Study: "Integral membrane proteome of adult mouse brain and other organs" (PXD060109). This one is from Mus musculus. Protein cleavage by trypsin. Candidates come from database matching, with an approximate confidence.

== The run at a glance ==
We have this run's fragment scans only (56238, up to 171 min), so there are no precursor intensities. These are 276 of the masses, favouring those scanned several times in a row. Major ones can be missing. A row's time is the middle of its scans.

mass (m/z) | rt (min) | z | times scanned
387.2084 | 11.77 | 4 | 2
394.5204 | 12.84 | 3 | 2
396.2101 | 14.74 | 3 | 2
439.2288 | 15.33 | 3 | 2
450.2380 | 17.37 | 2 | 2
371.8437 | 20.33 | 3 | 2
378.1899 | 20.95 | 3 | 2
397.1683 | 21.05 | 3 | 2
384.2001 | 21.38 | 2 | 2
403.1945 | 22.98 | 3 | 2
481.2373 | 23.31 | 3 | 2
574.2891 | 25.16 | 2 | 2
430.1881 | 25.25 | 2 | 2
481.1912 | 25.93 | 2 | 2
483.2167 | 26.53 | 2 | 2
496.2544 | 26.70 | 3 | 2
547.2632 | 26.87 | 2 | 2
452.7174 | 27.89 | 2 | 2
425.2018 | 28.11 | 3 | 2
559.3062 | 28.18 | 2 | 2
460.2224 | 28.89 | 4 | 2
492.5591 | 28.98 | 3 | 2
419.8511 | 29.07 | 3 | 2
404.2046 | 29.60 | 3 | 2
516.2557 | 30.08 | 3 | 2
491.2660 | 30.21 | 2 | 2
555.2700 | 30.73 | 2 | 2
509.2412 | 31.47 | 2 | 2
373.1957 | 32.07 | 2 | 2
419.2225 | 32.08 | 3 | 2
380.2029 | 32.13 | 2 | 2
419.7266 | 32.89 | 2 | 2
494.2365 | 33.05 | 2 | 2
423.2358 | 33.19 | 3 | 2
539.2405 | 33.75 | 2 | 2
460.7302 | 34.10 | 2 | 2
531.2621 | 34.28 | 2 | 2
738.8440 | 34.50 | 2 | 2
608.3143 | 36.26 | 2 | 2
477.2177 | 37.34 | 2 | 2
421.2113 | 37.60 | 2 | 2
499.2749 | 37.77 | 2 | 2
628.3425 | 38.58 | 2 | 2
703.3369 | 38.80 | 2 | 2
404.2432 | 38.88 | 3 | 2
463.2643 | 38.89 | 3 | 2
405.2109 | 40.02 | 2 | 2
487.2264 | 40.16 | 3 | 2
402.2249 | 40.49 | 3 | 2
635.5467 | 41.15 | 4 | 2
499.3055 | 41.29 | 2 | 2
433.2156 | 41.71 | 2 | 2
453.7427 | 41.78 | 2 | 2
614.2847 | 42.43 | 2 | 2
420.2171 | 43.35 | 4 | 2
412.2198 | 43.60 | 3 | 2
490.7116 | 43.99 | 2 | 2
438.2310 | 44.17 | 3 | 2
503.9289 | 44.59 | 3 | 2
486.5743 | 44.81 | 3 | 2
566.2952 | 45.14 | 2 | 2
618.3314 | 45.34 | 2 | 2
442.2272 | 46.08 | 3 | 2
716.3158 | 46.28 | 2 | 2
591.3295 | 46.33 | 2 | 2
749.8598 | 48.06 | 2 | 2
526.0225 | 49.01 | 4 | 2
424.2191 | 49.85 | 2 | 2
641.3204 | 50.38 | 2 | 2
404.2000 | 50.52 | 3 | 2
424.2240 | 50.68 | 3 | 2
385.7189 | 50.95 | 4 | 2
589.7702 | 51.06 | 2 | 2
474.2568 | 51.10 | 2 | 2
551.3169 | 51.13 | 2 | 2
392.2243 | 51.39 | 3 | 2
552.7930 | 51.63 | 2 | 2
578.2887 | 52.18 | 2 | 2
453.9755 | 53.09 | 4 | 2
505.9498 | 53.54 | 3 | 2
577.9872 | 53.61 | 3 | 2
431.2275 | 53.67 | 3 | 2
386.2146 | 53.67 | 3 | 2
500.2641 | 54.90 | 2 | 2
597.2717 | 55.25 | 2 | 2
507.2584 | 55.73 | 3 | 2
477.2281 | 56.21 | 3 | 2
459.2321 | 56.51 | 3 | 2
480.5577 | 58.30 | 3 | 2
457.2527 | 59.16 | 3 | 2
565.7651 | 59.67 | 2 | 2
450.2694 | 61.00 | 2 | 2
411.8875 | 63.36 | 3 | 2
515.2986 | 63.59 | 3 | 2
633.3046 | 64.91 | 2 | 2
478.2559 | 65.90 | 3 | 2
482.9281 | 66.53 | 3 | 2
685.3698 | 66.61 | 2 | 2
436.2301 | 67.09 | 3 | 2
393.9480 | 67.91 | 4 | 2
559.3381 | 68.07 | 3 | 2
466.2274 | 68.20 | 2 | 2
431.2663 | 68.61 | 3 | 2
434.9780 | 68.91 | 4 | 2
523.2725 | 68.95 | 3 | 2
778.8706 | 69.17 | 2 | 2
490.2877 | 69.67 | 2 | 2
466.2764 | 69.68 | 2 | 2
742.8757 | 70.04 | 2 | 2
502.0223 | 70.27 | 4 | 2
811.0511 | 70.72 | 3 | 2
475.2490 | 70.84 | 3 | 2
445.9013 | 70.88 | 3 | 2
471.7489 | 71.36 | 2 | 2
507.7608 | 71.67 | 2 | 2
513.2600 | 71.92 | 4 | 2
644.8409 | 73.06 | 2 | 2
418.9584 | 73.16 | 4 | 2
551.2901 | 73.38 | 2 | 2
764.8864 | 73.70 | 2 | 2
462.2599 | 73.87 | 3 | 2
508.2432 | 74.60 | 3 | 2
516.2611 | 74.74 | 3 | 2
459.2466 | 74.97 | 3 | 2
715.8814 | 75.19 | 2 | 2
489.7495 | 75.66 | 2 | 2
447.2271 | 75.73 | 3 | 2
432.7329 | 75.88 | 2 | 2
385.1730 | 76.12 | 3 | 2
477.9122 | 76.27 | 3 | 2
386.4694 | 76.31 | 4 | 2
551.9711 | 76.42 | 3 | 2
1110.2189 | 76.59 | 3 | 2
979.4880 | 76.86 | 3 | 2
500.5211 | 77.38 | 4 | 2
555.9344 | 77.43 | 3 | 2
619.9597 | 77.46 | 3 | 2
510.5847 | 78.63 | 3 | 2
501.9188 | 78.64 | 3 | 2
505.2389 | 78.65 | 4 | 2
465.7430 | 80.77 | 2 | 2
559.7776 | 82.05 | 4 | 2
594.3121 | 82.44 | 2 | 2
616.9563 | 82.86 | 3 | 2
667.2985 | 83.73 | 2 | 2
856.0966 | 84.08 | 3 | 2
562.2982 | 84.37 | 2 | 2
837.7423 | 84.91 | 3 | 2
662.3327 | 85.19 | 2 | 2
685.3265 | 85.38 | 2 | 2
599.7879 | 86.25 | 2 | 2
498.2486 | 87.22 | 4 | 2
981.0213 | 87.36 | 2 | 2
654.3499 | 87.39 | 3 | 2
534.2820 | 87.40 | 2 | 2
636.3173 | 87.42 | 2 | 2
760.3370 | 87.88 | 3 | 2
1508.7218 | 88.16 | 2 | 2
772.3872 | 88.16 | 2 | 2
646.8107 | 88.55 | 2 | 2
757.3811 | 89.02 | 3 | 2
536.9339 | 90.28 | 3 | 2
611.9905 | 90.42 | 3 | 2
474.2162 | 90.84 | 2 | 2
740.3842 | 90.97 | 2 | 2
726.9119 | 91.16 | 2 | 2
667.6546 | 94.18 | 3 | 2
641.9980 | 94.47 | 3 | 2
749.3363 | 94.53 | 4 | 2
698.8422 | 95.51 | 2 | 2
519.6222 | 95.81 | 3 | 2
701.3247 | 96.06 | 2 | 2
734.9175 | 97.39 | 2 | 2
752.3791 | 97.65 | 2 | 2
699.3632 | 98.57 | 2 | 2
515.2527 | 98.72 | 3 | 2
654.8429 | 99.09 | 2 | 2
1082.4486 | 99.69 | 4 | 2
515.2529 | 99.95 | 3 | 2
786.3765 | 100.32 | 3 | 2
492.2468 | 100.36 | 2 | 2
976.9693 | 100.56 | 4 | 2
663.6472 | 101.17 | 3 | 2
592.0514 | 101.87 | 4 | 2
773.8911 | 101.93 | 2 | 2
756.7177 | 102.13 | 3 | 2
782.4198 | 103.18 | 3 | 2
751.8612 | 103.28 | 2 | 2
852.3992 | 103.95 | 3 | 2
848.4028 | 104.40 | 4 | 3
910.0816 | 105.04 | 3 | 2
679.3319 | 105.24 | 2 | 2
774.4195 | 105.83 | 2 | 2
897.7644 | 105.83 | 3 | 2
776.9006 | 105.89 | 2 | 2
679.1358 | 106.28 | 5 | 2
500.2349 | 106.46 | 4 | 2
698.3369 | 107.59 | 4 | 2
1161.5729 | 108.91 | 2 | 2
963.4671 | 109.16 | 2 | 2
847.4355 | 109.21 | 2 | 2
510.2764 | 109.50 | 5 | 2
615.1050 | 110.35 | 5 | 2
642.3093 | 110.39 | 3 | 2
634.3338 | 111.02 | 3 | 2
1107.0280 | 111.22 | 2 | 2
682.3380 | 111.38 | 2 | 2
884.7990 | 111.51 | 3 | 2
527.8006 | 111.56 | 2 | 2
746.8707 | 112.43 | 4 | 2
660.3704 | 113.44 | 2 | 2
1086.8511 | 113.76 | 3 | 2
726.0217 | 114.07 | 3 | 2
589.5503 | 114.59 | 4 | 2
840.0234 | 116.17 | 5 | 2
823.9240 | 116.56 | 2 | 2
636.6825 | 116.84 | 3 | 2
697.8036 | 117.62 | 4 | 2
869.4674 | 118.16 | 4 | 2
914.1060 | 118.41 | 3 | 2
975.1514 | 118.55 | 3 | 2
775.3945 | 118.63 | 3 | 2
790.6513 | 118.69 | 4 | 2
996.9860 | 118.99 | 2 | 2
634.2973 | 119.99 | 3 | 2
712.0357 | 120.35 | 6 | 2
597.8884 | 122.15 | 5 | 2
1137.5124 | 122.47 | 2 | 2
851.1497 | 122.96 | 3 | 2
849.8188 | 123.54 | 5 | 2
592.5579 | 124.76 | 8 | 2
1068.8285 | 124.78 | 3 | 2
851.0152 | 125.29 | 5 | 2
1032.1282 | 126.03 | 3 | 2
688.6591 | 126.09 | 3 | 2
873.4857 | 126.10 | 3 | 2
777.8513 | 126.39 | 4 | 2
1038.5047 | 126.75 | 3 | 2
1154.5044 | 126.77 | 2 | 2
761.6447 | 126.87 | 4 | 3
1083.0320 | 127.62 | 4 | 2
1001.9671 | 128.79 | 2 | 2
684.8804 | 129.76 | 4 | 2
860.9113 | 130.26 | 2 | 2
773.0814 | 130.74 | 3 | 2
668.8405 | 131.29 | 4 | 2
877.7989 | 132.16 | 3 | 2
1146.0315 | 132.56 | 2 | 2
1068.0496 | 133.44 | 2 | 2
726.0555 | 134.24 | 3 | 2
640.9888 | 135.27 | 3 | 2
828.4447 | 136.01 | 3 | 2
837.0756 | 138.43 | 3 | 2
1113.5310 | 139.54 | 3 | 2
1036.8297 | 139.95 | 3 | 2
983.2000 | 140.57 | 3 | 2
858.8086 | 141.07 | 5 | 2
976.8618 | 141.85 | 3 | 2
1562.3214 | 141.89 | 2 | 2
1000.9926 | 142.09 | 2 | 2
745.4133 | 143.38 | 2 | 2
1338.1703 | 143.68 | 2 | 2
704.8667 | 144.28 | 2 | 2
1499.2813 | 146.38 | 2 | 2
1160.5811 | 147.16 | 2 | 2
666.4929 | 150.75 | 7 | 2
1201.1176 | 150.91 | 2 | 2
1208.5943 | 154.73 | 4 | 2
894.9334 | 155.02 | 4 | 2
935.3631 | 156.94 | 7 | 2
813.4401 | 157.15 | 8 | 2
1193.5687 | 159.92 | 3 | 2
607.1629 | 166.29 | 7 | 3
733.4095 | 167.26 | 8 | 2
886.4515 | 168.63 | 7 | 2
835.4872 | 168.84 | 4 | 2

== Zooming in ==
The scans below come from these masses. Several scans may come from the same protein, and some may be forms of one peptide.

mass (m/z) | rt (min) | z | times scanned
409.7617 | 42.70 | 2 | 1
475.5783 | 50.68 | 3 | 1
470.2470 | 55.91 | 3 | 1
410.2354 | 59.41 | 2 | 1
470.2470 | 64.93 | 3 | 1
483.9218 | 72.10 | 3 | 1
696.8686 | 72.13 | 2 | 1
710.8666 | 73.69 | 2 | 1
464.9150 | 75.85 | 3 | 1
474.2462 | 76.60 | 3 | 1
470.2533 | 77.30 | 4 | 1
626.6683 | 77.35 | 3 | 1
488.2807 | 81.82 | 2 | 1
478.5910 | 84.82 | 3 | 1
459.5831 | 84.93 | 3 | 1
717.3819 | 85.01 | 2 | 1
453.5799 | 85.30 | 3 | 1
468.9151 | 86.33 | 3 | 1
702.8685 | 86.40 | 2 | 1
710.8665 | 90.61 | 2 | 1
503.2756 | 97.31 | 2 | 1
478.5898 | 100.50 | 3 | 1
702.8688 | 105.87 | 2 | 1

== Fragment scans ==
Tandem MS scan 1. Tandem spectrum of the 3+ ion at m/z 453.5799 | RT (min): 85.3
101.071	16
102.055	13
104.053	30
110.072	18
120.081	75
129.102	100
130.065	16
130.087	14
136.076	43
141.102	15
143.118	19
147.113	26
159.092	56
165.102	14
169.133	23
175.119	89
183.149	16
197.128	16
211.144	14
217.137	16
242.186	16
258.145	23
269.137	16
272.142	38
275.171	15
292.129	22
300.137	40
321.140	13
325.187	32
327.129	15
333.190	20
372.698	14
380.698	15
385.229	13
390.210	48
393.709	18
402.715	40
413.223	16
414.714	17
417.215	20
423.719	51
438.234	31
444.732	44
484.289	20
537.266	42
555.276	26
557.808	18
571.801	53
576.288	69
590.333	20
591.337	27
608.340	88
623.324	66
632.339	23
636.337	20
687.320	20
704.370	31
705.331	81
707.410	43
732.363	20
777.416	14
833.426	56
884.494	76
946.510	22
Peptide candidates:
- IMS(-h2o)VIKEWGTGR, probability 85%
From: Sarcoplasmic/endoplasmic reticulum calcium ATPase 1 (Atp2a1, Q8R429)
Interpreted peaks: 102.055: imm(E) | 104.053: imm(M) | 159.092: imm(W) | 175.119: y1 | 217.137: a2 | 300.137: int. MS(-h2o)V | 333.190: y3 | 385.229: a4 | 390.210: y4 | 413.223: b4 | 417.215: y7^2 | 557.808: y10^2 | 576.288: y5 | 623.324: y11^2 | 687.320: y6-18 | 705.331: y6 | 833.426: y7 | 946.510: y8

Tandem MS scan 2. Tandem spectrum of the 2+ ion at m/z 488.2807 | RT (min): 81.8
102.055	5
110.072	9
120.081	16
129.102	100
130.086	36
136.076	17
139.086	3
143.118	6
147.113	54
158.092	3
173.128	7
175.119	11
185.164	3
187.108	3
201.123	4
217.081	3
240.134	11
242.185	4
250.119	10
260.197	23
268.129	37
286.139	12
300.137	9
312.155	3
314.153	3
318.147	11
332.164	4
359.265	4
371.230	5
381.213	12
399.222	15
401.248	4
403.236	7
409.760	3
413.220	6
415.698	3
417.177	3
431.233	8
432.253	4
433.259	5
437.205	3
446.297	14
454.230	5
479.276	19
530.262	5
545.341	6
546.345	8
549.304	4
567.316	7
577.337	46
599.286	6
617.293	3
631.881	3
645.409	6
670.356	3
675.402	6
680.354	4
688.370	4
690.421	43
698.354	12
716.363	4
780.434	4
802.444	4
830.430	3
Peptide candidates:
- (fo)-EKIMSVIK, probability 85%
From: Sarcoplasmic/endoplasmic reticulum calcium ATPase 1 (Atp2a1, Q8R429)
Interpreted peaks: 102.055: imm(E) | 129.102: y1-18 | 130.086: y1-17 | 147.113: y1 | 187.108: int. SV | 242.185: y2-18 | 260.197: y2 | 268.129: b2-18 | 286.139: b2 | 300.137: int. MSV-18 | 314.153: int. IMS-18 | 318.147: int. MSV | 332.164: int. IMS | 359.265: y3 | 371.230: a3 | 381.213: b3-18 | 399.222: b3 | 401.248: y7-17^2 | 409.760: y7^2 | 431.233: int. IMSV | 446.297: y4 | 479.276: precursor-18^2 | 530.262: b4 | 577.337: y5 | 599.286: b5-18 | 617.293: b5 | 688.370: a6 | 690.421: y6 | 698.354: b6-18 | 716.363: b6

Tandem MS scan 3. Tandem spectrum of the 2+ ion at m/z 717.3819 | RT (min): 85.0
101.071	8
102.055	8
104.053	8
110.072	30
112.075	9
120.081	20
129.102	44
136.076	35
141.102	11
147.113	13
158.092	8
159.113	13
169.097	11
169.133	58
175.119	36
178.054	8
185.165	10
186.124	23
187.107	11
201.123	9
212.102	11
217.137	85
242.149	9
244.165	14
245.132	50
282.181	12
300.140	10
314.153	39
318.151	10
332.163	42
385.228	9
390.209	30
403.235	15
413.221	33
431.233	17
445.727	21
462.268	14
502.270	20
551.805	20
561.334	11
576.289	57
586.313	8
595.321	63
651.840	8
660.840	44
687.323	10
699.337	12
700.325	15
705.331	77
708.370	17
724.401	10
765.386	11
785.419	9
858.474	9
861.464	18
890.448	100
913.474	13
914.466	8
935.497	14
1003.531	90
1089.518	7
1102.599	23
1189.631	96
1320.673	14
Against scan 1, this peptide measures about 75.03 Da heavier. The peaks in common include scan 1's y1, y4, y5 and y6. Shifted by that mass, divided by the ion's charge: scan 1's y10^2 to 595.321, y11^2 to 660.840.
Peptide candidates:
- IMSVIK(cam)EWGTGR, probability 90%
From: Sarcoplasmic/endoplasmic reticulum calcium ATPase 1 (Atp2a1, Q8R429)
Interpreted peaks: 102.055: imm(E) | 104.053: imm(M) | 158.092: y1-17 | 159.113: int. SV-28 | 169.097: int. SV-18 | 175.119: y1 | 187.107: int. SV | 217.137: a2 | 245.132: b2 | 314.153: b3-18 | 332.163: b3 | 390.209: y4 | 403.235: a4 | 413.221: b4-18 | 431.233: b4 | 445.727: y7^2 | 502.270: y8^2 | 551.805: y9^2 | 576.289: y5 | 586.313: y10-18^2 | 595.321: y10^2 | 651.840: y11-18^2 | 660.840: y11^2 | 687.323: y6-18 | 705.331: y6 | 708.370: precursor-18^2 | 858.474: b7 | 890.448: y7 | 1003.531: y8 | 1102.599: y9 | 1189.631: y10 | 1320.673: y11

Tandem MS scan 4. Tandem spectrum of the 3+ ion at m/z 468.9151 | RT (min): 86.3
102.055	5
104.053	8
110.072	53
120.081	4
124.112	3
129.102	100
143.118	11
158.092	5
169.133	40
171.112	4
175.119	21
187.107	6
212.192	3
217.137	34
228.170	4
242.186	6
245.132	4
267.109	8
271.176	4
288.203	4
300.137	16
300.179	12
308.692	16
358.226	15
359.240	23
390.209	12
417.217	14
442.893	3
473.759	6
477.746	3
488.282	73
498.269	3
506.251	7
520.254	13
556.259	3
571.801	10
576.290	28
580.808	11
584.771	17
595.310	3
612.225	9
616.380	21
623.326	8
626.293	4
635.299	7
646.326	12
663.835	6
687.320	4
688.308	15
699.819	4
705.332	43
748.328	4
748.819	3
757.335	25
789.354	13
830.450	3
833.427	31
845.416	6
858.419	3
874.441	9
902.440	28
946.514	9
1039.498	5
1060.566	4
Relative to scan 3, the neutral mass is about 29.03 Da lighter. The peaks in common include scan 3's b2, y1, y4, y5 and y6. Moved by the same mass, divided by the ion's charge: scan 3's y10^2 to 580.808, y11^2 to 646.326.
Peptide candidates:
- IMS(fo)VIKEWGTGR, probability 85%
From: Sarcoplasmic/endoplasmic reticulum calcium ATPase 1 (Atp2a1, Q8R429)
Interpreted peaks: 102.055: imm(E) | 104.053: imm(M) | 158.092: y1-17 | 175.119: y1 | 217.137: a2 | 245.132: b2 | 390.209: y4 | 417.217: y7^2 | 473.759: y8^2 | 571.801: y10-18^2 | 576.290: y5 | 580.808: y10^2 | 646.326: y11^2 | 687.320: y6-18 | 688.308: y6-17 | 705.332: y6 | 833.427: y7 | 946.514: y8

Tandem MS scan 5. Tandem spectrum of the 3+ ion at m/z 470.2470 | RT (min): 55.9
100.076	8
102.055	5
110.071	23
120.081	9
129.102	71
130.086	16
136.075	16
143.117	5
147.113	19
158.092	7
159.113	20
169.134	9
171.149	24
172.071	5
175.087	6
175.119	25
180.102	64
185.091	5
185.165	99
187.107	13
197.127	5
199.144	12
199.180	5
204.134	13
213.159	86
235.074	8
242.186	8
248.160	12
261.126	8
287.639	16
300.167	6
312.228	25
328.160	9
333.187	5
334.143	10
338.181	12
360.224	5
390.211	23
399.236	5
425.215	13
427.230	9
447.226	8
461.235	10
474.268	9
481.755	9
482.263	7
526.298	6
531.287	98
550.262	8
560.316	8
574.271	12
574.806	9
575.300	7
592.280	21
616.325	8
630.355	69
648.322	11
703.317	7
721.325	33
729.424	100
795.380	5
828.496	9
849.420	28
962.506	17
Against scan 3, this peptide measures about 25.03 Da lighter. Recurring here: that scan's y1 and y4. Shifted by that mass, divided by the ion's charge: that scan's y11^2 to 648.322.
Peptide candidates:
- IM(ox)SVIKEW(ox)GTGR, probability 90%
From: Sarcoplasmic/endoplasmic reticulum calcium ATPase 1 (Atp2a1, Q8R429)
Interpreted peaks: 102.055: imm(E) | 158.092: y1-17 | 175.119: y1 | 197.127: b2-64 | 261.126: b2 | 287.639: y5-18^2 | 333.187: y3 | 334.143: int. M(ox)SV | 390.211: y4 | 425.215: y7^2 | 447.226: b4 | 481.755: y8^2 | 531.287: y9^2 | 560.316: b5 | 574.271: y5-18 | 574.806: y10^2 | 592.280: y5 | 616.325: y11-64^2 | 648.322: y11^2 | 703.317: y6-18 | 721.325: y6 | 849.420: y7 | 962.506: y8

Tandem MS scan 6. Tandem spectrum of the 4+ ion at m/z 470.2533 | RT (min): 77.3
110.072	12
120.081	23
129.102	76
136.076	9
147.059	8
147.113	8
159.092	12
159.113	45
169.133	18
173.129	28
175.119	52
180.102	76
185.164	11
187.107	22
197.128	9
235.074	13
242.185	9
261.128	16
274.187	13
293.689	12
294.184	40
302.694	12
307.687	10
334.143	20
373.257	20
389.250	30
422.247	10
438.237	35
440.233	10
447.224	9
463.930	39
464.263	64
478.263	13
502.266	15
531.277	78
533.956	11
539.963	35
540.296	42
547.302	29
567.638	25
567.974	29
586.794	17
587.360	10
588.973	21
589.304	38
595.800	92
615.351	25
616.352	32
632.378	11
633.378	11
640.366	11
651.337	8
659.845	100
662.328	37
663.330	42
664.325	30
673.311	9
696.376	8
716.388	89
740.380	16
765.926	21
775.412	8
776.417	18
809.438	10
Compared with scan 5, the neutral mass is about 469.26 Da heavier. Shared peaks include that scan's b2, b4 and y1. Shifted by that mass, divided by the ion's charge: scan 5's y7^2 to 659.845 (y11^2 here), y8^2 to 716.388 (y12^2 here), y9^2 to 765.926 (y13^2 here), y10^2 to 809.438 (y14^2 here).
Peptide candidates:
- IM(ox)SVIKEWGTGRDTLR, probability 99%
From: Sarcoplasmic/endoplasmic reticulum calcium ATPase 1 (Atp2a1, Q8R429)
Interpreted peaks: 159.092: imm(W) | 175.119: y1 | 197.128: b2-64 | 261.128: b2 | 334.143: int. M(ox)SV | 389.250: y3 | 438.237: y8^2 | 440.233: y11^3 | 447.224: b4 | 502.266: b8^2 | 531.277: y9^2 | 539.963: y14^3 | 540.296: y14^3 isotope | 586.794: y10-18^2 | 588.973: y15^3 | 589.304: y15^3 isotope | 595.800: y10^2 | 651.337: y11-17^2 | 659.845: y11^2 | 716.388: y12^2 | 765.926: y13^2 | 809.438: y14^2

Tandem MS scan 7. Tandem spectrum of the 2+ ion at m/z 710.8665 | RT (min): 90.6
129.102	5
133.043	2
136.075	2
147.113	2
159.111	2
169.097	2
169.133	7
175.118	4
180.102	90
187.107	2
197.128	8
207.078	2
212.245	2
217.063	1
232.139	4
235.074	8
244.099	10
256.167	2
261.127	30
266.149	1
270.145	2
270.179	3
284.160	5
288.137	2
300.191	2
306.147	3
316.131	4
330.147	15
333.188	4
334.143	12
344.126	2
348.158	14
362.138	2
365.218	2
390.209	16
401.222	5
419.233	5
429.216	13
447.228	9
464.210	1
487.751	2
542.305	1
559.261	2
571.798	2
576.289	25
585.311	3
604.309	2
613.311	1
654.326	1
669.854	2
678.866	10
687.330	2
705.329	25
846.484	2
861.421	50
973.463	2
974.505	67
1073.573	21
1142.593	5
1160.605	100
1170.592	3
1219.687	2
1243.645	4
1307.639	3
Relative to scan 5, the neutral mass is about 12.00 Da heavier. Recurring here: that scan's b2, b4, y1, y3 and y4. Shifted by that mass, divided by the ion's charge: scan 5's y7 to 861.421, y8 to 974.505, y8^2 to 487.751, y11^2 to 654.326.
Peptide candidates:
- IM(ox)SVIK(fo)EWGTGR, probability 90%
From: Sarcoplasmic/endoplasmic reticulum calcium ATPase 1 (Atp2a1, Q8R429)
Interpreted peaks: 159.111: int. SV-28 | 169.097: int. SV-18 | 175.118: y1 | 187.107: int. SV | 197.128: b2-64 | 207.078: int. M(ox)S-28 | 217.063: int. M(ox)S-18 | 232.139: y2 | 235.074: int. M(ox)S | 261.127: b2 | 270.179: int. IK(fo) | 284.160: b3-64 | 300.191: int. SVI | 316.131: int. EW | 330.147: b3-18 | 333.188: y3 | 334.143: int. M(ox)SV | 348.158: b3 | 390.209: y4 | 419.233: a4 | 429.216: b4-18 | 447.228: b4 | 487.751: y8^2 | 542.305: b5-18 | 559.261: y5-17 | 571.798: y10-18^2 | 576.289: y5 | 654.326: y11^2 | 678.866: precursor-64^2 | 705.329: y6 | 861.421: y7 | 974.505: y8 | 1073.573: y9 | 1142.593: y10-18 | 1160.605: y10 | 1243.645: y11-64 | 1307.639: y11

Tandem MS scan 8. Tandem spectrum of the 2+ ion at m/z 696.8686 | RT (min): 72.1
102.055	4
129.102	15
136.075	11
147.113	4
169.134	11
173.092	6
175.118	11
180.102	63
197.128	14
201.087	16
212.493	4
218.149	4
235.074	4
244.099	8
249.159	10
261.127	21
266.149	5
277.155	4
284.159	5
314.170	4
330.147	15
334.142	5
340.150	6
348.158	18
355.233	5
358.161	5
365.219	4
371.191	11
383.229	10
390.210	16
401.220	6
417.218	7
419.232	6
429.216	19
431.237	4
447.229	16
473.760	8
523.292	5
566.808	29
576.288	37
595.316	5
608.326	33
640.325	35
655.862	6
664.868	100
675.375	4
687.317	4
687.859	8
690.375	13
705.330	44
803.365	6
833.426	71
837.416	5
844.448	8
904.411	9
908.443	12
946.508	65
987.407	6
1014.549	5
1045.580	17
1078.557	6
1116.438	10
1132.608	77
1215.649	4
Compared with scan 5, this peptide measures about 16.00 Da lighter. Shared peaks include scan 5's b2, b4, y1 and y4. Moved by the same mass, divided by the ion's charge: that scan's y5 to 576.288, y6 to 705.330, y7 to 833.426, y7^2 to 417.218, y8 to 946.508.
Peptide candidates:
- IM(ox)SVIKEWGTGR, probability 99%
From: Sarcoplasmic/endoplasmic reticulum calcium ATPase 1 (Atp2a1, Q8R429)
Interpreted peaks: 102.055: imm(E) | 175.118: y1 | 197.128: b2-64 | 235.074: int. M(ox)S | 261.127: b2 | 284.159: b3-64 | 330.147: b3-18 | 334.142: int. M(ox)SV | 348.158: b3 | 383.229: b4-64 | 390.210: y4 | 417.218: y7^2 | 419.232: a4 | 429.216: b4-18 | 447.229: b4 | 473.760: y8^2 | 523.292: y9^2 | 566.808: y10^2 | 576.288: y5 | 608.326: y11-64^2 | 640.325: y11^2 | 664.868: precursor-64^2 | 687.317: y6-18 | 687.859: precursor-18^2 | 705.330: y6 | 833.426: y7 | 946.508: y8 | 1045.580: y9 | 1132.608: y10 | 1215.649: y11-64

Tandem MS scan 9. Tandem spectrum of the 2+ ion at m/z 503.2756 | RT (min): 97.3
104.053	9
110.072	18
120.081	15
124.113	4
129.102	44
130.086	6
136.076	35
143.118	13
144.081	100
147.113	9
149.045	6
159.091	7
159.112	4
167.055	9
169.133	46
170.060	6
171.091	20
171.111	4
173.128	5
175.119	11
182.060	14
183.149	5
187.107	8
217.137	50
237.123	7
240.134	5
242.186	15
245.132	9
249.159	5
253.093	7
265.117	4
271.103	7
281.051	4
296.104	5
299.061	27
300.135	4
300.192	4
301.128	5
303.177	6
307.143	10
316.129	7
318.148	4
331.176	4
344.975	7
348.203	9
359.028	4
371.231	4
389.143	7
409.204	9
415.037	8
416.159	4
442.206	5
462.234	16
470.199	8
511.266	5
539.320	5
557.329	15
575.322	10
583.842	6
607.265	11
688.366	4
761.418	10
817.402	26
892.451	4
Peptide candidates:
- IMSVIKEW, probability 50%
From: Sarcoplasmic/endoplasmic reticulum calcium ATPase 1 (Atp2a1, Q8R429), if the peptide is right
Interpreted peaks: 104.053: imm(M) | 159.091: imm(W) | 217.137: a2 | 245.132: b2 | 316.129: y2-18 | 462.234: y3 | 575.322: y4 | 761.418: y6 | 892.451: y7

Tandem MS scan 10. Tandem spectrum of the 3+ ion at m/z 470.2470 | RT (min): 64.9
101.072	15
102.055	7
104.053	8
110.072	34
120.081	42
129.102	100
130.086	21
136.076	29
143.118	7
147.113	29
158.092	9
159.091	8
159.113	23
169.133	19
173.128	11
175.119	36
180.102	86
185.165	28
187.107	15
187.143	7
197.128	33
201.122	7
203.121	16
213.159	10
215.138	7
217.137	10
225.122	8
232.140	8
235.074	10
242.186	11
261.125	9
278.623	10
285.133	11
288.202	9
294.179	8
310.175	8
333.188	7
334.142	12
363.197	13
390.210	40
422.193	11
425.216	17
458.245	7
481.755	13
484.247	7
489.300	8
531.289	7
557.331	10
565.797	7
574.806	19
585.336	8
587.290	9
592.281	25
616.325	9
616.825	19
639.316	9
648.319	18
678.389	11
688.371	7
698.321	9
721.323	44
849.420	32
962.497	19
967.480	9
Same precursor as scan 5, but 9 min later. Shared peaks include that scan's y6, y7, y7^2, y8, y8^2, y9^2, y10^2 and y11^2.
Peptide candidates:
- IM(ox)SVIKEW(ox)GTGR, probability 90%
From: Sarcoplasmic/endoplasmic reticulum calcium ATPase 1 (Atp2a1, Q8R429)
Interpreted peaks: 102.055: imm(E) | 104.053: imm(M) | 158.092: y1-17 | 159.091: imm(W) | 175.119: y1 | 197.128: b2-64 | 232.140: y2 | 261.125: b2 | 333.188: y3 | 334.142: int. M(ox)SV | 390.210: y4 | 425.216: y7^2 | 481.755: y8^2 | 531.289: y9^2 | 565.797: y10-18^2 | 574.806: y10^2 | 592.281: y5 | 616.325: y11-64^2 | 639.316: y11-18^2 | 648.319: y11^2 | 721.323: y6 | 849.420: y7 | 962.497: y8

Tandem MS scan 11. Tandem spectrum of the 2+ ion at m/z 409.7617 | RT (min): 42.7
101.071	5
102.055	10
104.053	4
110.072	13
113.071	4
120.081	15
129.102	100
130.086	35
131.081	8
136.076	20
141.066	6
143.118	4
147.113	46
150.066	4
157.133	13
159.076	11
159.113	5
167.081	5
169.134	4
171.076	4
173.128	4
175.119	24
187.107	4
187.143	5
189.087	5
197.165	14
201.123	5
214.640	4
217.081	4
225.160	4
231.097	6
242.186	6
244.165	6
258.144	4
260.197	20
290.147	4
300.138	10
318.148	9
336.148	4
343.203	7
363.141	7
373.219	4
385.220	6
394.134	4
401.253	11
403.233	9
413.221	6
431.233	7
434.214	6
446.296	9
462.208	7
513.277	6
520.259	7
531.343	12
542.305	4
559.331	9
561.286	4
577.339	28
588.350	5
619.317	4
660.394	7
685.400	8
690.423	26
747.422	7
Relative to scan 2, this peptide measures about 157.04 Da lighter. The peaks in common include that scan's y1, y2, y4, y5 and y6. Shifted by that mass: scan 2's b3 to 242.186 (b2 here), b6 to 559.331 (b5 here).
Peptide candidates:
- KIMSVIK, probability 98%
From: Sarcoplasmic/endoplasmic reticulum calcium ATPase 1 (Atp2a1, Q8R429)
Interpreted peaks: 104.053: imm(M) | 129.102: y1-18 | 130.086: y1-17 | 147.113: y1 | 225.160: b2-17 | 242.186: b2 | 260.197: y2 | 300.138: int. MSV-18 | 318.148: int. MSV | 401.253: precursor-17^2 | 431.233: int. IMSV | 446.296: y4 | 542.305: b5-17 | 559.331: b5 | 577.339: y5 | 690.423: y6

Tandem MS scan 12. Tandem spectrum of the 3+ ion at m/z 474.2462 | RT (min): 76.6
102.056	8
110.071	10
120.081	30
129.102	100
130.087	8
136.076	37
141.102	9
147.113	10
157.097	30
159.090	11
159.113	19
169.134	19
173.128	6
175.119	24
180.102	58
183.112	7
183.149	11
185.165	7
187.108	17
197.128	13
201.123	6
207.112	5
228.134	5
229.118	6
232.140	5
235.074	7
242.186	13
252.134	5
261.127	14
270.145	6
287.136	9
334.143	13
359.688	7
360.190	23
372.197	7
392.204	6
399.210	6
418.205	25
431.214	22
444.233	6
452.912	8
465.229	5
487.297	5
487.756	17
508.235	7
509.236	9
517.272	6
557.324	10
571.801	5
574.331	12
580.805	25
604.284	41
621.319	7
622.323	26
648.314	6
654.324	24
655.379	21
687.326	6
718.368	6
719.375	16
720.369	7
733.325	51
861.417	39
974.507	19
Same neutral mass as scan 7, in a different charge state, but 14 min earlier. A modification may sit on another residue here, which would move the fragments between the two sites. Recurring here: scan 7's b2, y1, y2, y7, y8, y8^2 and y11^2.
Peptide candidates:
- IM(ox)SVIKEWGT(fo)GR, probability 85%
From: Sarcoplasmic/endoplasmic reticulum calcium ATPase 1 (Atp2a1, Q8R429)
Interpreted peaks: 102.056: imm(E) | 159.090: imm(W) | 175.119: y1 | 197.128: b2-64 | 232.140: y2 | 261.127: b2 | 334.143: int. M(ox)SV | 418.205: y4 | 431.214: y7^2 | 452.912: precursor-64^3 | 487.756: y8^2 | 571.801: y10-18^2 | 580.805: y10^2 | 604.284: y5 | 622.323: y11-64^2 | 654.324: y11^2 | 733.325: y6 | 861.417: y7 | 974.507: y8

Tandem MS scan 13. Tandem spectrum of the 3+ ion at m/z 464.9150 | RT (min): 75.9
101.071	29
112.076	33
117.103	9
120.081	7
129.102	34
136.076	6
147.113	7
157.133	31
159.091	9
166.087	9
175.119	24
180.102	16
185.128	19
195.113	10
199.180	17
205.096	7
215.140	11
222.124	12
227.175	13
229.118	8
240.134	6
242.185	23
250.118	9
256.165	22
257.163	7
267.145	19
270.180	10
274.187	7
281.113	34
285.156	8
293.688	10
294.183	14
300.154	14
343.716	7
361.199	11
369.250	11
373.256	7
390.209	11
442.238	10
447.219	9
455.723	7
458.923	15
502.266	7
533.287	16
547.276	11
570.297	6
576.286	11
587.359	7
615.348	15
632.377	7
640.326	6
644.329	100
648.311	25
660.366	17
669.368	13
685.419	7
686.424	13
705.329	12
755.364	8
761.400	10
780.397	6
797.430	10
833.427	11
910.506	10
Same neutral mass as scan 8, in a different charge state, but 4 min later. Shared peaks include scan 8's b4, y1, y4, y5, y6, y7 and y11^2.
Peptide candidates:
- IM(ox)SVIKEWGTGR, probability 90%
From: Sarcoplasmic/endoplasmic reticulum calcium ATPase 1 (Atp2a1, Q8R429)
Interpreted peaks: 159.091: imm(W) | 175.119: y1 | 390.209: y4 | 447.219: b4 | 502.266: b8^2 | 576.286: y5 | 640.326: y11^2 | 705.329: y6 | 833.427: y7

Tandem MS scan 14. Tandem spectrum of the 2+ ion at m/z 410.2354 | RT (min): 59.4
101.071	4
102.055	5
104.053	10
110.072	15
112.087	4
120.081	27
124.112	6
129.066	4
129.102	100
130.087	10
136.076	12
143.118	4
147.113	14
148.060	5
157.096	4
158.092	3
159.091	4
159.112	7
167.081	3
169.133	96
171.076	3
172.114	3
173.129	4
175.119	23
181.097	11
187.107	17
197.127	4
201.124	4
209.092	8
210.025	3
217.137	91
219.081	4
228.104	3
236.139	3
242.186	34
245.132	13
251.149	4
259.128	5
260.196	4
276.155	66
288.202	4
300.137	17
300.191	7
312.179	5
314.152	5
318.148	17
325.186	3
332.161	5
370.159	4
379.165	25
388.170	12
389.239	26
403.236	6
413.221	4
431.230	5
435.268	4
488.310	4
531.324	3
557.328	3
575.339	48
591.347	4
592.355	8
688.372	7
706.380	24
Compared with scan 3, this peptide measures about 614.29 Da lighter. The peaks in common include that scan's b2, b3 and b4. Shifted by that mass: that scan's y7 to 276.155 (y2 here), y8 to 389.239 (y3 here), y9 to 488.310 (y4 here), y10 to 575.339 (y5 here), y11 to 706.380 (y6 here).
Peptide candidates:
- IMSVIKE, probability 99%
From: Sarcoplasmic/endoplasmic reticulum calcium ATPase 1 (Atp2a1, Q8R429)
Interpreted peaks: 102.055: imm(E) | 104.053: imm(M) | 148.060: y1 | 217.137: a2 | 245.132: b2 | 259.128: y2-17 | 276.155: y2 | 300.137: int. MSV-18 | 300.191: int. SVI | 314.152: b3-18 | 318.148: int. MSV | 332.161: b3 | 389.239: y3 | 403.236: a4 | 413.221: b4-18 | 431.230: b4 | 488.310: y4 | 557.328: y5-18 | 575.339: y5 | 688.372: y6-18 | 706.380: y6

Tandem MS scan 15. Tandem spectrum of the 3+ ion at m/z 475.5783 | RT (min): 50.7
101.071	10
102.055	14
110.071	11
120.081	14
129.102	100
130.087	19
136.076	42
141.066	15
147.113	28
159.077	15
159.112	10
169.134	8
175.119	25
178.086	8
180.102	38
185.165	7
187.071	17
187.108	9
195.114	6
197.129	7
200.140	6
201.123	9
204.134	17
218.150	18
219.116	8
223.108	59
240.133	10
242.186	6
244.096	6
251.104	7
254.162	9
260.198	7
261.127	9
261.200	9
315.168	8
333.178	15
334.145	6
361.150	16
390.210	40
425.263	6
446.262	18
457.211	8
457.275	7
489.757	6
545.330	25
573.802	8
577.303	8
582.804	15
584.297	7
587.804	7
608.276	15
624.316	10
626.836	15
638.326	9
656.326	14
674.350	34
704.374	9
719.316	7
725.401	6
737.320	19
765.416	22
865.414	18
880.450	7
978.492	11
Relative to scan 5, this peptide measures about 15.99 Da heavier. The peaks in common include scan 5's b2, y1 and y4. Moved by the same mass, divided by the ion's charge: scan 5's y5 to 608.276, y6 to 737.320, y7 to 865.414, y8 to 978.492, y8^2 to 489.757.
Peptide candidates:
- IM(ox)SVIKEW(diox)GTGR, probability 90%
From: Sarcoplasmic/endoplasmic reticulum calcium ATPase 1 (Atp2a1, Q8R429)
Interpreted peaks: 102.055: imm(E) | 175.119: y1 | 197.129: b2-64 | 261.127: b2 | 390.210: y4 | 489.757: y8^2 | 573.802: y10-18^2 | 582.804: y10^2 | 608.276: y5 | 656.326: y11^2 | 719.316: y6-18 | 737.320: y6 | 865.414: y7 | 978.492: y8

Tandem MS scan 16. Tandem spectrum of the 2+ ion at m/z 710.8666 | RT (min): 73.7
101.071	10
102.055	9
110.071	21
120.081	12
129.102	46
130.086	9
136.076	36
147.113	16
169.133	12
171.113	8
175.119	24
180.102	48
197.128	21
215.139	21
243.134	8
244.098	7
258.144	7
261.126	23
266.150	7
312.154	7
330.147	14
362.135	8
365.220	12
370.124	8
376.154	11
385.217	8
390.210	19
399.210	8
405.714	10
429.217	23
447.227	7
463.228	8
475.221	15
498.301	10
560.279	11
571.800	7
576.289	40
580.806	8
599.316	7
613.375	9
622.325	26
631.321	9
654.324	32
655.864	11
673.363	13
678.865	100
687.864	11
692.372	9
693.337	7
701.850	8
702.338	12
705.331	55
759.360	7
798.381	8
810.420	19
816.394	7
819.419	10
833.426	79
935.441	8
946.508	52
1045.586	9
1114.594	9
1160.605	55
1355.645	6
The same precursor as scan 7, but 17 min earlier. A modification may sit on another residue here, which would move the fragments between the two sites. Recurring here: scan 7's b2, y1, y4, y5, y6, y10 and y11^2.
Peptide candidates:
- IM(ox)S(fo)VIKEWGTGR, probability 90%
From: Sarcoplasmic/endoplasmic reticulum calcium ATPase 1 (Atp2a1, Q8R429)
Interpreted peaks: 102.055: imm(E) | 175.119: y1 | 197.128: b2-64 | 261.126: b2 | 312.154: b3-64 | 362.135: int. M(ox)S(fo)V | 376.154: b3 | 390.210: y4 | 447.227: a4 | 475.221: b4 | 571.800: y10-18^2 | 576.289: y5 | 580.806: y10^2 | 622.325: y11-64^2 | 654.324: y11^2 | 678.865: precursor-64^2 | 705.331: y6 | 816.394: y7-17 | 833.426: y7 | 946.508: y8 | 1045.586: y9 | 1160.605: y10

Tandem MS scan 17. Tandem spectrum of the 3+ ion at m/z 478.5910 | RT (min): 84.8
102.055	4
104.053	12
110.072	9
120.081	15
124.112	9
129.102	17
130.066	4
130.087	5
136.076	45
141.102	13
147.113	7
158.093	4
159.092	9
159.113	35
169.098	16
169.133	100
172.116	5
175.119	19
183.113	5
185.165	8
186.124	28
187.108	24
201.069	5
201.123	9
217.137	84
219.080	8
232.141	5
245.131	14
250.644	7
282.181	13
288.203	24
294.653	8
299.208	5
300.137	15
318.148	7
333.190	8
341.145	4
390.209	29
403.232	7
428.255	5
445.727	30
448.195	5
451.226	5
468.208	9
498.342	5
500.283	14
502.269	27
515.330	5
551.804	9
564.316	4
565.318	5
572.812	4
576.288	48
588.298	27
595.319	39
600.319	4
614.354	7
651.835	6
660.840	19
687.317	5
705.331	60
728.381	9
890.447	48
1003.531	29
Same neutral mass as scan 3, at another charge and at about the same time. The peaks in common include scan 3's y6, y7, y7^2, y8, y8^2, y9^2, y10^2 and y11^2.
Peptide candidates:
- IMSVIK(cam)EWGTGR, probability 90%
From: Sarcoplasmic/endoplasmic reticulum calcium ATPase 1 (Atp2a1, Q8R429)
Interpreted peaks: 102.055: imm(E) | 104.053: imm(M) | 158.093: y1-17 | 159.092: imm(W) | 159.113: int. SV-28 | 169.098: int. SV-18 | 175.119: y1 | 187.108: int. SV | 201.069: int. MS-18 | 217.137: a2 | 219.080: int. MS | 232.141: y2 | 245.131: b2 | 299.208: int. IK(cam) | 300.137: int. MSV-18 | 318.148: int. MSV | 333.190: y3 | 390.209: y4 | 445.727: y7^2 | 502.269: y8^2 | 551.804: y9^2 | 576.288: y5 | 595.319: y10^2 | 651.835: y11-18^2 | 660.840: y11^2 | 687.317: y6-18 | 705.331: y6 | 890.447: y7 | 1003.531: y8

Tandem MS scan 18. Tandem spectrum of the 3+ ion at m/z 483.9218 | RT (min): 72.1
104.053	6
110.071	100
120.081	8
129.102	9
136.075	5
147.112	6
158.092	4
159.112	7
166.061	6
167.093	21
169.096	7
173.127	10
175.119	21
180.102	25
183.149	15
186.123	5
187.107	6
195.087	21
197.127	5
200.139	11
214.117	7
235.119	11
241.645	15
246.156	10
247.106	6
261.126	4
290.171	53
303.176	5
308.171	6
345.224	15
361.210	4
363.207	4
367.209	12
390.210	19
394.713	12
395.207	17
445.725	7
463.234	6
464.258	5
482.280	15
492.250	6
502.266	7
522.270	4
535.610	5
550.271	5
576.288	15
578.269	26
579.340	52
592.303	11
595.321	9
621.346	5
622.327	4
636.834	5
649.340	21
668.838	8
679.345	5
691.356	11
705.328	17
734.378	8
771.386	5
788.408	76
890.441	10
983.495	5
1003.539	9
Against scan 5, this peptide measures about 41.02 Da heavier. The peaks in common include scan 5's b2, y1 and y4. Moved by the same mass, divided by the ion's charge: scan 5's y7 to 890.441, y7^2 to 445.725, y8 to 1003.539, y8^2 to 502.266, y10^2 to 595.321.
Peptide candidates:
- IM(ox)SVIK(cam)EWGTGR, probability 75%
From: Sarcoplasmic/endoplasmic reticulum calcium ATPase 1 (Atp2a1, Q8R429), if the peptide is right
Interpreted peaks: 104.053: imm(M) | 158.092: y1-17 | 175.119: y1 | 197.127: b2-64 | 261.126: b2 | 390.210: y4 | 445.725: y7^2 | 502.266: y8^2 | 522.270: b8-17^2 | 576.288: y5 | 595.321: y10^2 | 636.834: y11-64^2 | 668.838: y11^2 | 705.328: y6 | 890.441: y7 | 1003.539: y8

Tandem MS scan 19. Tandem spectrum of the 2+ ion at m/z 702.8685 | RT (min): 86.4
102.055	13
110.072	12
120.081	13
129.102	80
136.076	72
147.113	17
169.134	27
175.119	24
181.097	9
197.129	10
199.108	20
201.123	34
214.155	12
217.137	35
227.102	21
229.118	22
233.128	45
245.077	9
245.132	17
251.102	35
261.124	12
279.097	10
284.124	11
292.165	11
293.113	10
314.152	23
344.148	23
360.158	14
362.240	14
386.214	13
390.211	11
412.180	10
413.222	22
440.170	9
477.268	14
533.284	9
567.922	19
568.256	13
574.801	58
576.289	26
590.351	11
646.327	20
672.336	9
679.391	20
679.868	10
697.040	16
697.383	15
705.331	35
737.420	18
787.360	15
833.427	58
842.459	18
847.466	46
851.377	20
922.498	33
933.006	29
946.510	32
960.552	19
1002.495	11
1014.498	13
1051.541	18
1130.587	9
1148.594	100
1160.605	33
The same neutral mass as scan 4, in a different charge state and at about the same time. The peaks in common include that scan's b2, y1, y4, y5, y6, y7, y8 and y11^2.
Peptide candidates:
- IMS(fo)VIKEWGTGR, probability 85%
From: Sarcoplasmic/endoplasmic reticulum calcium ATPase 1 (Atp2a1, Q8R429)
Interpreted peaks: 102.055: imm(E) | 175.119: y1 | 217.137: a2 | 245.132: b2 | 360.158: b3 | 390.211: y4 | 576.289: y5 | 646.327: y11^2 | 705.331: y6 | 833.427: y7 | 946.510: y8 | 1160.605: y10

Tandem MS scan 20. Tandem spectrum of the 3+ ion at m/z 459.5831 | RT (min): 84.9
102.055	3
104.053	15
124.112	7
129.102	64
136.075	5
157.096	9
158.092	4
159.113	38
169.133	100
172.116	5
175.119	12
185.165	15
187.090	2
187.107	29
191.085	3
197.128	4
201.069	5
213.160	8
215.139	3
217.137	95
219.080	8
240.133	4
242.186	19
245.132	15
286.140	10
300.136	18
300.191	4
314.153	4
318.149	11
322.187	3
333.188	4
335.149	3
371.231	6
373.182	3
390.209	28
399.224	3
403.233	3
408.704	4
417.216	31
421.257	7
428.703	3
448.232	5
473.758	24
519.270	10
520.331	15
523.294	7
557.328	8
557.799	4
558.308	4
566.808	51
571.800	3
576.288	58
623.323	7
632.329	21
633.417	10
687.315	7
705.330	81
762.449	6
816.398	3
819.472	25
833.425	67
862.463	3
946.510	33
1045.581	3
Against scan 3, the neutral mass is about 57.02 Da lighter. Recurring here: that scan's b2, y1, y4, y5 and y6. Shifted by that mass, divided by the ion's charge: that scan's y7 to 833.425, y7^2 to 417.216, y8 to 946.510, y8^2 to 473.758, y9 to 1045.581.
Peptide candidates:
- IMSVIKEWGTGR, probability 99%
From: Sarcoplasmic/endoplasmic reticulum calcium ATPase 1 (Atp2a1, Q8R429)
Interpreted peaks: 102.055: imm(E) | 104.053: imm(M) | 158.092: y1-17 | 159.113: int. SV-28 | 175.119: y1 | 185.165: int. VI-28 | 187.107: int. SV | 191.085: int. MS-28 | 201.069: int. MS-18 | 213.160: int. VI | 217.137: a2 | 219.080: int. MS | 242.186: int. IK | 245.132: b2 | 300.136: int. MSV-18 | 300.191: int. SVI | 314.153: b3-18 | 318.149: int. MSV | 333.188: y3 | 371.231: int. IKE | 373.182: y4-17 | 390.209: y4 | 408.704: y7-17^2 | 417.216: y7^2 | 473.758: y8^2 | 523.294: y9^2 | 557.799: y10-18^2 | 566.808: y10^2 | 576.288: y5 | 623.323: y11-18^2 | 632.329: y11^2 | 687.315: y6-18 | 705.330: y6 | 816.398: y7-17 | 833.425: y7 | 946.510: y8 | 1045.581: y9
Likely interfering peptide: VGEIVVFR (2+), giving 157.096: b2 | 286.140: b3 | 322.187: y2 | 399.224: b4 | 421.257: y3 | 762.449: y6 | 819.472: y7

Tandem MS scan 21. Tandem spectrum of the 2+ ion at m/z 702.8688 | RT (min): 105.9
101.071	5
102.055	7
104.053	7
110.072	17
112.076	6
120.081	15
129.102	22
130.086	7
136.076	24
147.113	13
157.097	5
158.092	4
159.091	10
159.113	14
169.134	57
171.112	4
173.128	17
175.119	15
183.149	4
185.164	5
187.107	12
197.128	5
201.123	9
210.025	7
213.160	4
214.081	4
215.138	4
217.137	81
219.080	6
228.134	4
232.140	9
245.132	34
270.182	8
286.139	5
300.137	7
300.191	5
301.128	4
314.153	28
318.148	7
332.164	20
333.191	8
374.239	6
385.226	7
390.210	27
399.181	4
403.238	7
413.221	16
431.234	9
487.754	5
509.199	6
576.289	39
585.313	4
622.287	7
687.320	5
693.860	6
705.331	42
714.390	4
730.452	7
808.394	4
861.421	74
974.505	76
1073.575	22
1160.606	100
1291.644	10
The same neutral mass as scan 4, at another charge, but 20 min later. A modification may sit on another residue here, which would move the fragments between the two sites. The peaks in common include scan 4's b2, y1, y4, y5 and y6.
Peptide candidates:
- IMSVIK(fo)EWGTGR, probability 90%
From: Sarcoplasmic/endoplasmic reticulum calcium ATPase 1 (Atp2a1, Q8R429)
Interpreted peaks: 102.055: imm(E) | 104.053: imm(M) | 158.092: y1-17 | 159.091: imm(W) | 159.113: int. SV-28 | 175.119: y1 | 185.164: int. VI-28 | 187.107: int. SV | 213.160: int. VI | 217.137: a2 | 219.080: int. MS | 232.140: y2 | 245.132: b2 | 270.182: int. IK(fo) | 286.139: int. K(fo)E | 300.137: int. MSV-18 | 300.191: int. SVI | 314.153: b3-18 | 318.148: int. MSV | 332.164: b3 | 333.191: y3 | 390.210: y4 | 403.238: a4 | 413.221: b4-18 | 431.234: b4 | 487.754: y8^2 | 576.289: y5 | 687.320: y6-18 | 693.860: precursor-18^2 | 705.331: y6 | 861.421: y7 | 974.505: y8 | 1073.575: y9 | 1160.606: y10 | 1291.644: y11

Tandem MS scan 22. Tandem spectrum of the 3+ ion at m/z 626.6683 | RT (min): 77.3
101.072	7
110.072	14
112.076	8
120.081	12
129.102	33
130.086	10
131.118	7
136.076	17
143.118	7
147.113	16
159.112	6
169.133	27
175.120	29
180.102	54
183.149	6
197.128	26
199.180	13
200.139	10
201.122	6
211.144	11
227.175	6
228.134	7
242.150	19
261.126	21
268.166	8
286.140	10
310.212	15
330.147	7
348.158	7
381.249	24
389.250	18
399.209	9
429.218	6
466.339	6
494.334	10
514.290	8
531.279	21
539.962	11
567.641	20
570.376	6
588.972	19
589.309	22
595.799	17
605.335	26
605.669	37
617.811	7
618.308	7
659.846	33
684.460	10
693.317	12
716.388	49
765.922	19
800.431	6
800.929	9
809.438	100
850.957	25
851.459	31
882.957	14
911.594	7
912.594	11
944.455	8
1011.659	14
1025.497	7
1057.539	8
Same neutral mass as scan 6, at another charge and at about the same time. The peaks in common include that scan's y9^2, y10^2, y11^2, y12^2, y13^2, y14^2, y14^3 and y15^3.
Peptide candidates:
- IM(ox)SVIKEWGTGRDTLR, probability 99%
From: Sarcoplasmic/endoplasmic reticulum calcium ATPase 1 (Atp2a1, Q8R429)
Interpreted peaks: 175.120: y1 | 197.128: b2-64 | 261.126: b2 | 330.147: b3-18 | 348.158: b3 | 389.250: y3 | 429.218: b4-18 | 531.279: y9^2 | 539.962: y14^3 | 588.972: y15^3 | 589.309: y15^3 isotope | 595.799: y10^2 | 605.335: precursor-64^3 | 605.669: precursor-64^3 isotope | 659.846: y11^2 | 716.388: y12^2 | 765.922: y13^2 | 800.929: y14-17^2 | 809.438: y14^2 | 850.957: y15-64^2 | 851.459: y15-64^2 isotope | 882.957: y15^2

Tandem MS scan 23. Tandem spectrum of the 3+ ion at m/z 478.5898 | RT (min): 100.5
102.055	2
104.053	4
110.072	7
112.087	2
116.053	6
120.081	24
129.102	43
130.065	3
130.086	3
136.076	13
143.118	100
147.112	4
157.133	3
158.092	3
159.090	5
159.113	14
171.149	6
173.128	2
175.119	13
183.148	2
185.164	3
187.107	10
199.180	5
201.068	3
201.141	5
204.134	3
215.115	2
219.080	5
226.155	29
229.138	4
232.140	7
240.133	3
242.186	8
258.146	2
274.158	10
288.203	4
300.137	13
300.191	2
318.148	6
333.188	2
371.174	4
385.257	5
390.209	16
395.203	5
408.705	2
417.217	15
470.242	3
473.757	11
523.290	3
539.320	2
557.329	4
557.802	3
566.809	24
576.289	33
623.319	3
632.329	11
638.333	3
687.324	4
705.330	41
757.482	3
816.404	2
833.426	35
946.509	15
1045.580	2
The same neutral mass as scan 3, at another charge, but 15 min later. A modification may sit on another residue here, which would move the fragments between the two sites. The peaks in common include scan 3's y1, y4, y5 and y6.
Peptide candidates:
- (cam)-IMSVIKEWGTGR, probability 90%
From: Sarcoplasmic/endoplasmic reticulum calcium ATPase 1 (Atp2a1, Q8R429)
Interpreted peaks: 102.055: imm(E) | 104.053: imm(M) | 112.087: imm(R-17) | 143.118: a1 | 158.092: y1-17 | 159.090: imm(W) | 159.113: int. SV-28 | 175.119: y1 | 187.107: int. SV | 201.068: int. MS-18 | 215.115: y2-17 | 219.080: int. MS | 232.140: y2 | 240.133: int. KE-18 | 242.186: int. IK | 258.146: int. KE | 274.158: a2 | 300.137: int. MSV-18 | 300.191: int. SVI | 318.148: int. MSV | 333.188: y3 | 371.174: b3-18 | 390.209: y4 | 408.705: y7-17^2 | 417.217: y7^2 | 470.242: b4-18 | 473.757: y8^2 | 523.290: y9^2 | 557.802: y10-18^2 | 566.809: y10^2 | 576.289: y5 | 623.319: y11-18^2 | 632.329: y11^2 | 687.324: y6-18 | 705.330: y6 | 816.404: y7-17 | 833.426: y7 | 946.509: y8 | 1045.580: y9

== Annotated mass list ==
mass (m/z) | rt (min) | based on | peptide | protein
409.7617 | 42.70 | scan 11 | KIMSVIK | Atp2a1
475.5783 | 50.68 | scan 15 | IM(ox)SVIKEW(diox)GTGR | Atp2a1
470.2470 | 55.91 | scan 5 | IM(ox)SVIKEW(ox)GTGR | Atp2a1
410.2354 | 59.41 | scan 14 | IMSVIKE | Atp2a1
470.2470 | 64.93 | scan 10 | IM(ox)SVIKEW(ox)GTGR | Atp2a1
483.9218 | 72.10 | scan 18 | IM(ox)SVIK(cam)EWGTGR (uncertain) | Atp2a1, if the peptide is right
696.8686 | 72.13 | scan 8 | IM(ox)SVIKEWGTGR | Atp2a1
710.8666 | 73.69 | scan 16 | IM(ox)S(fo)VIKEWGTGR | Atp2a1
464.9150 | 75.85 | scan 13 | IM(ox)SVIKEWGTGR | Atp2a1
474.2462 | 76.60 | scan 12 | IM(ox)SVIKEWGT(fo)GR | Atp2a1
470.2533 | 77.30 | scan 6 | IM(ox)SVIKEWGTGRDTLR | Atp2a1
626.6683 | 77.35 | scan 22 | IM(ox)SVIKEWGTGRDTLR | Atp2a1
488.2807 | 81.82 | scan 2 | (fo)-EKIMSVIK | Atp2a1
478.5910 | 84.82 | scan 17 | IMSVIK(cam)EWGTGR | Atp2a1
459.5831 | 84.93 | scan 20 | IMSVIKEWGTGR | Atp2a1
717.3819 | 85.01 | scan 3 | IMSVIK(cam)EWGTGR | Atp2a1
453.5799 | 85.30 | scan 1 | IMS(-h2o)VIKEWGTGR | Atp2a1
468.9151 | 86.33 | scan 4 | IMS(fo)VIKEWGTGR | Atp2a1
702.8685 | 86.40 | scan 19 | IMS(fo)VIKEWGTGR | Atp2a1
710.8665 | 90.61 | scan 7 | IM(ox)SVIK(fo)EWGTGR | Atp2a1
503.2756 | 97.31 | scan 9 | IMSVIKEW (only a guess) | Atp2a1, if the peptide is right
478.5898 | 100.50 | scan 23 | (cam)-IMSVIKEWGTGR | Atp2a1
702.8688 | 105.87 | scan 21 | IMSVIK(fo)EWGTGR | Atp2a1

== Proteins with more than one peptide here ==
- Scans 1, 2, 3, 4, 5, 6, 7, 8, 10, 11, 12, 13, 14, 15, 16, 17, 19, 20, 21, 22 and 23: 5 peptides of Sarcoplasmic/endoplasmic reticulum calcium ATPase 1 (Atp2a1, Q8R429). These scans cover residues 543-560 of its 994 residues. Scans 9 and 18 may belong here too.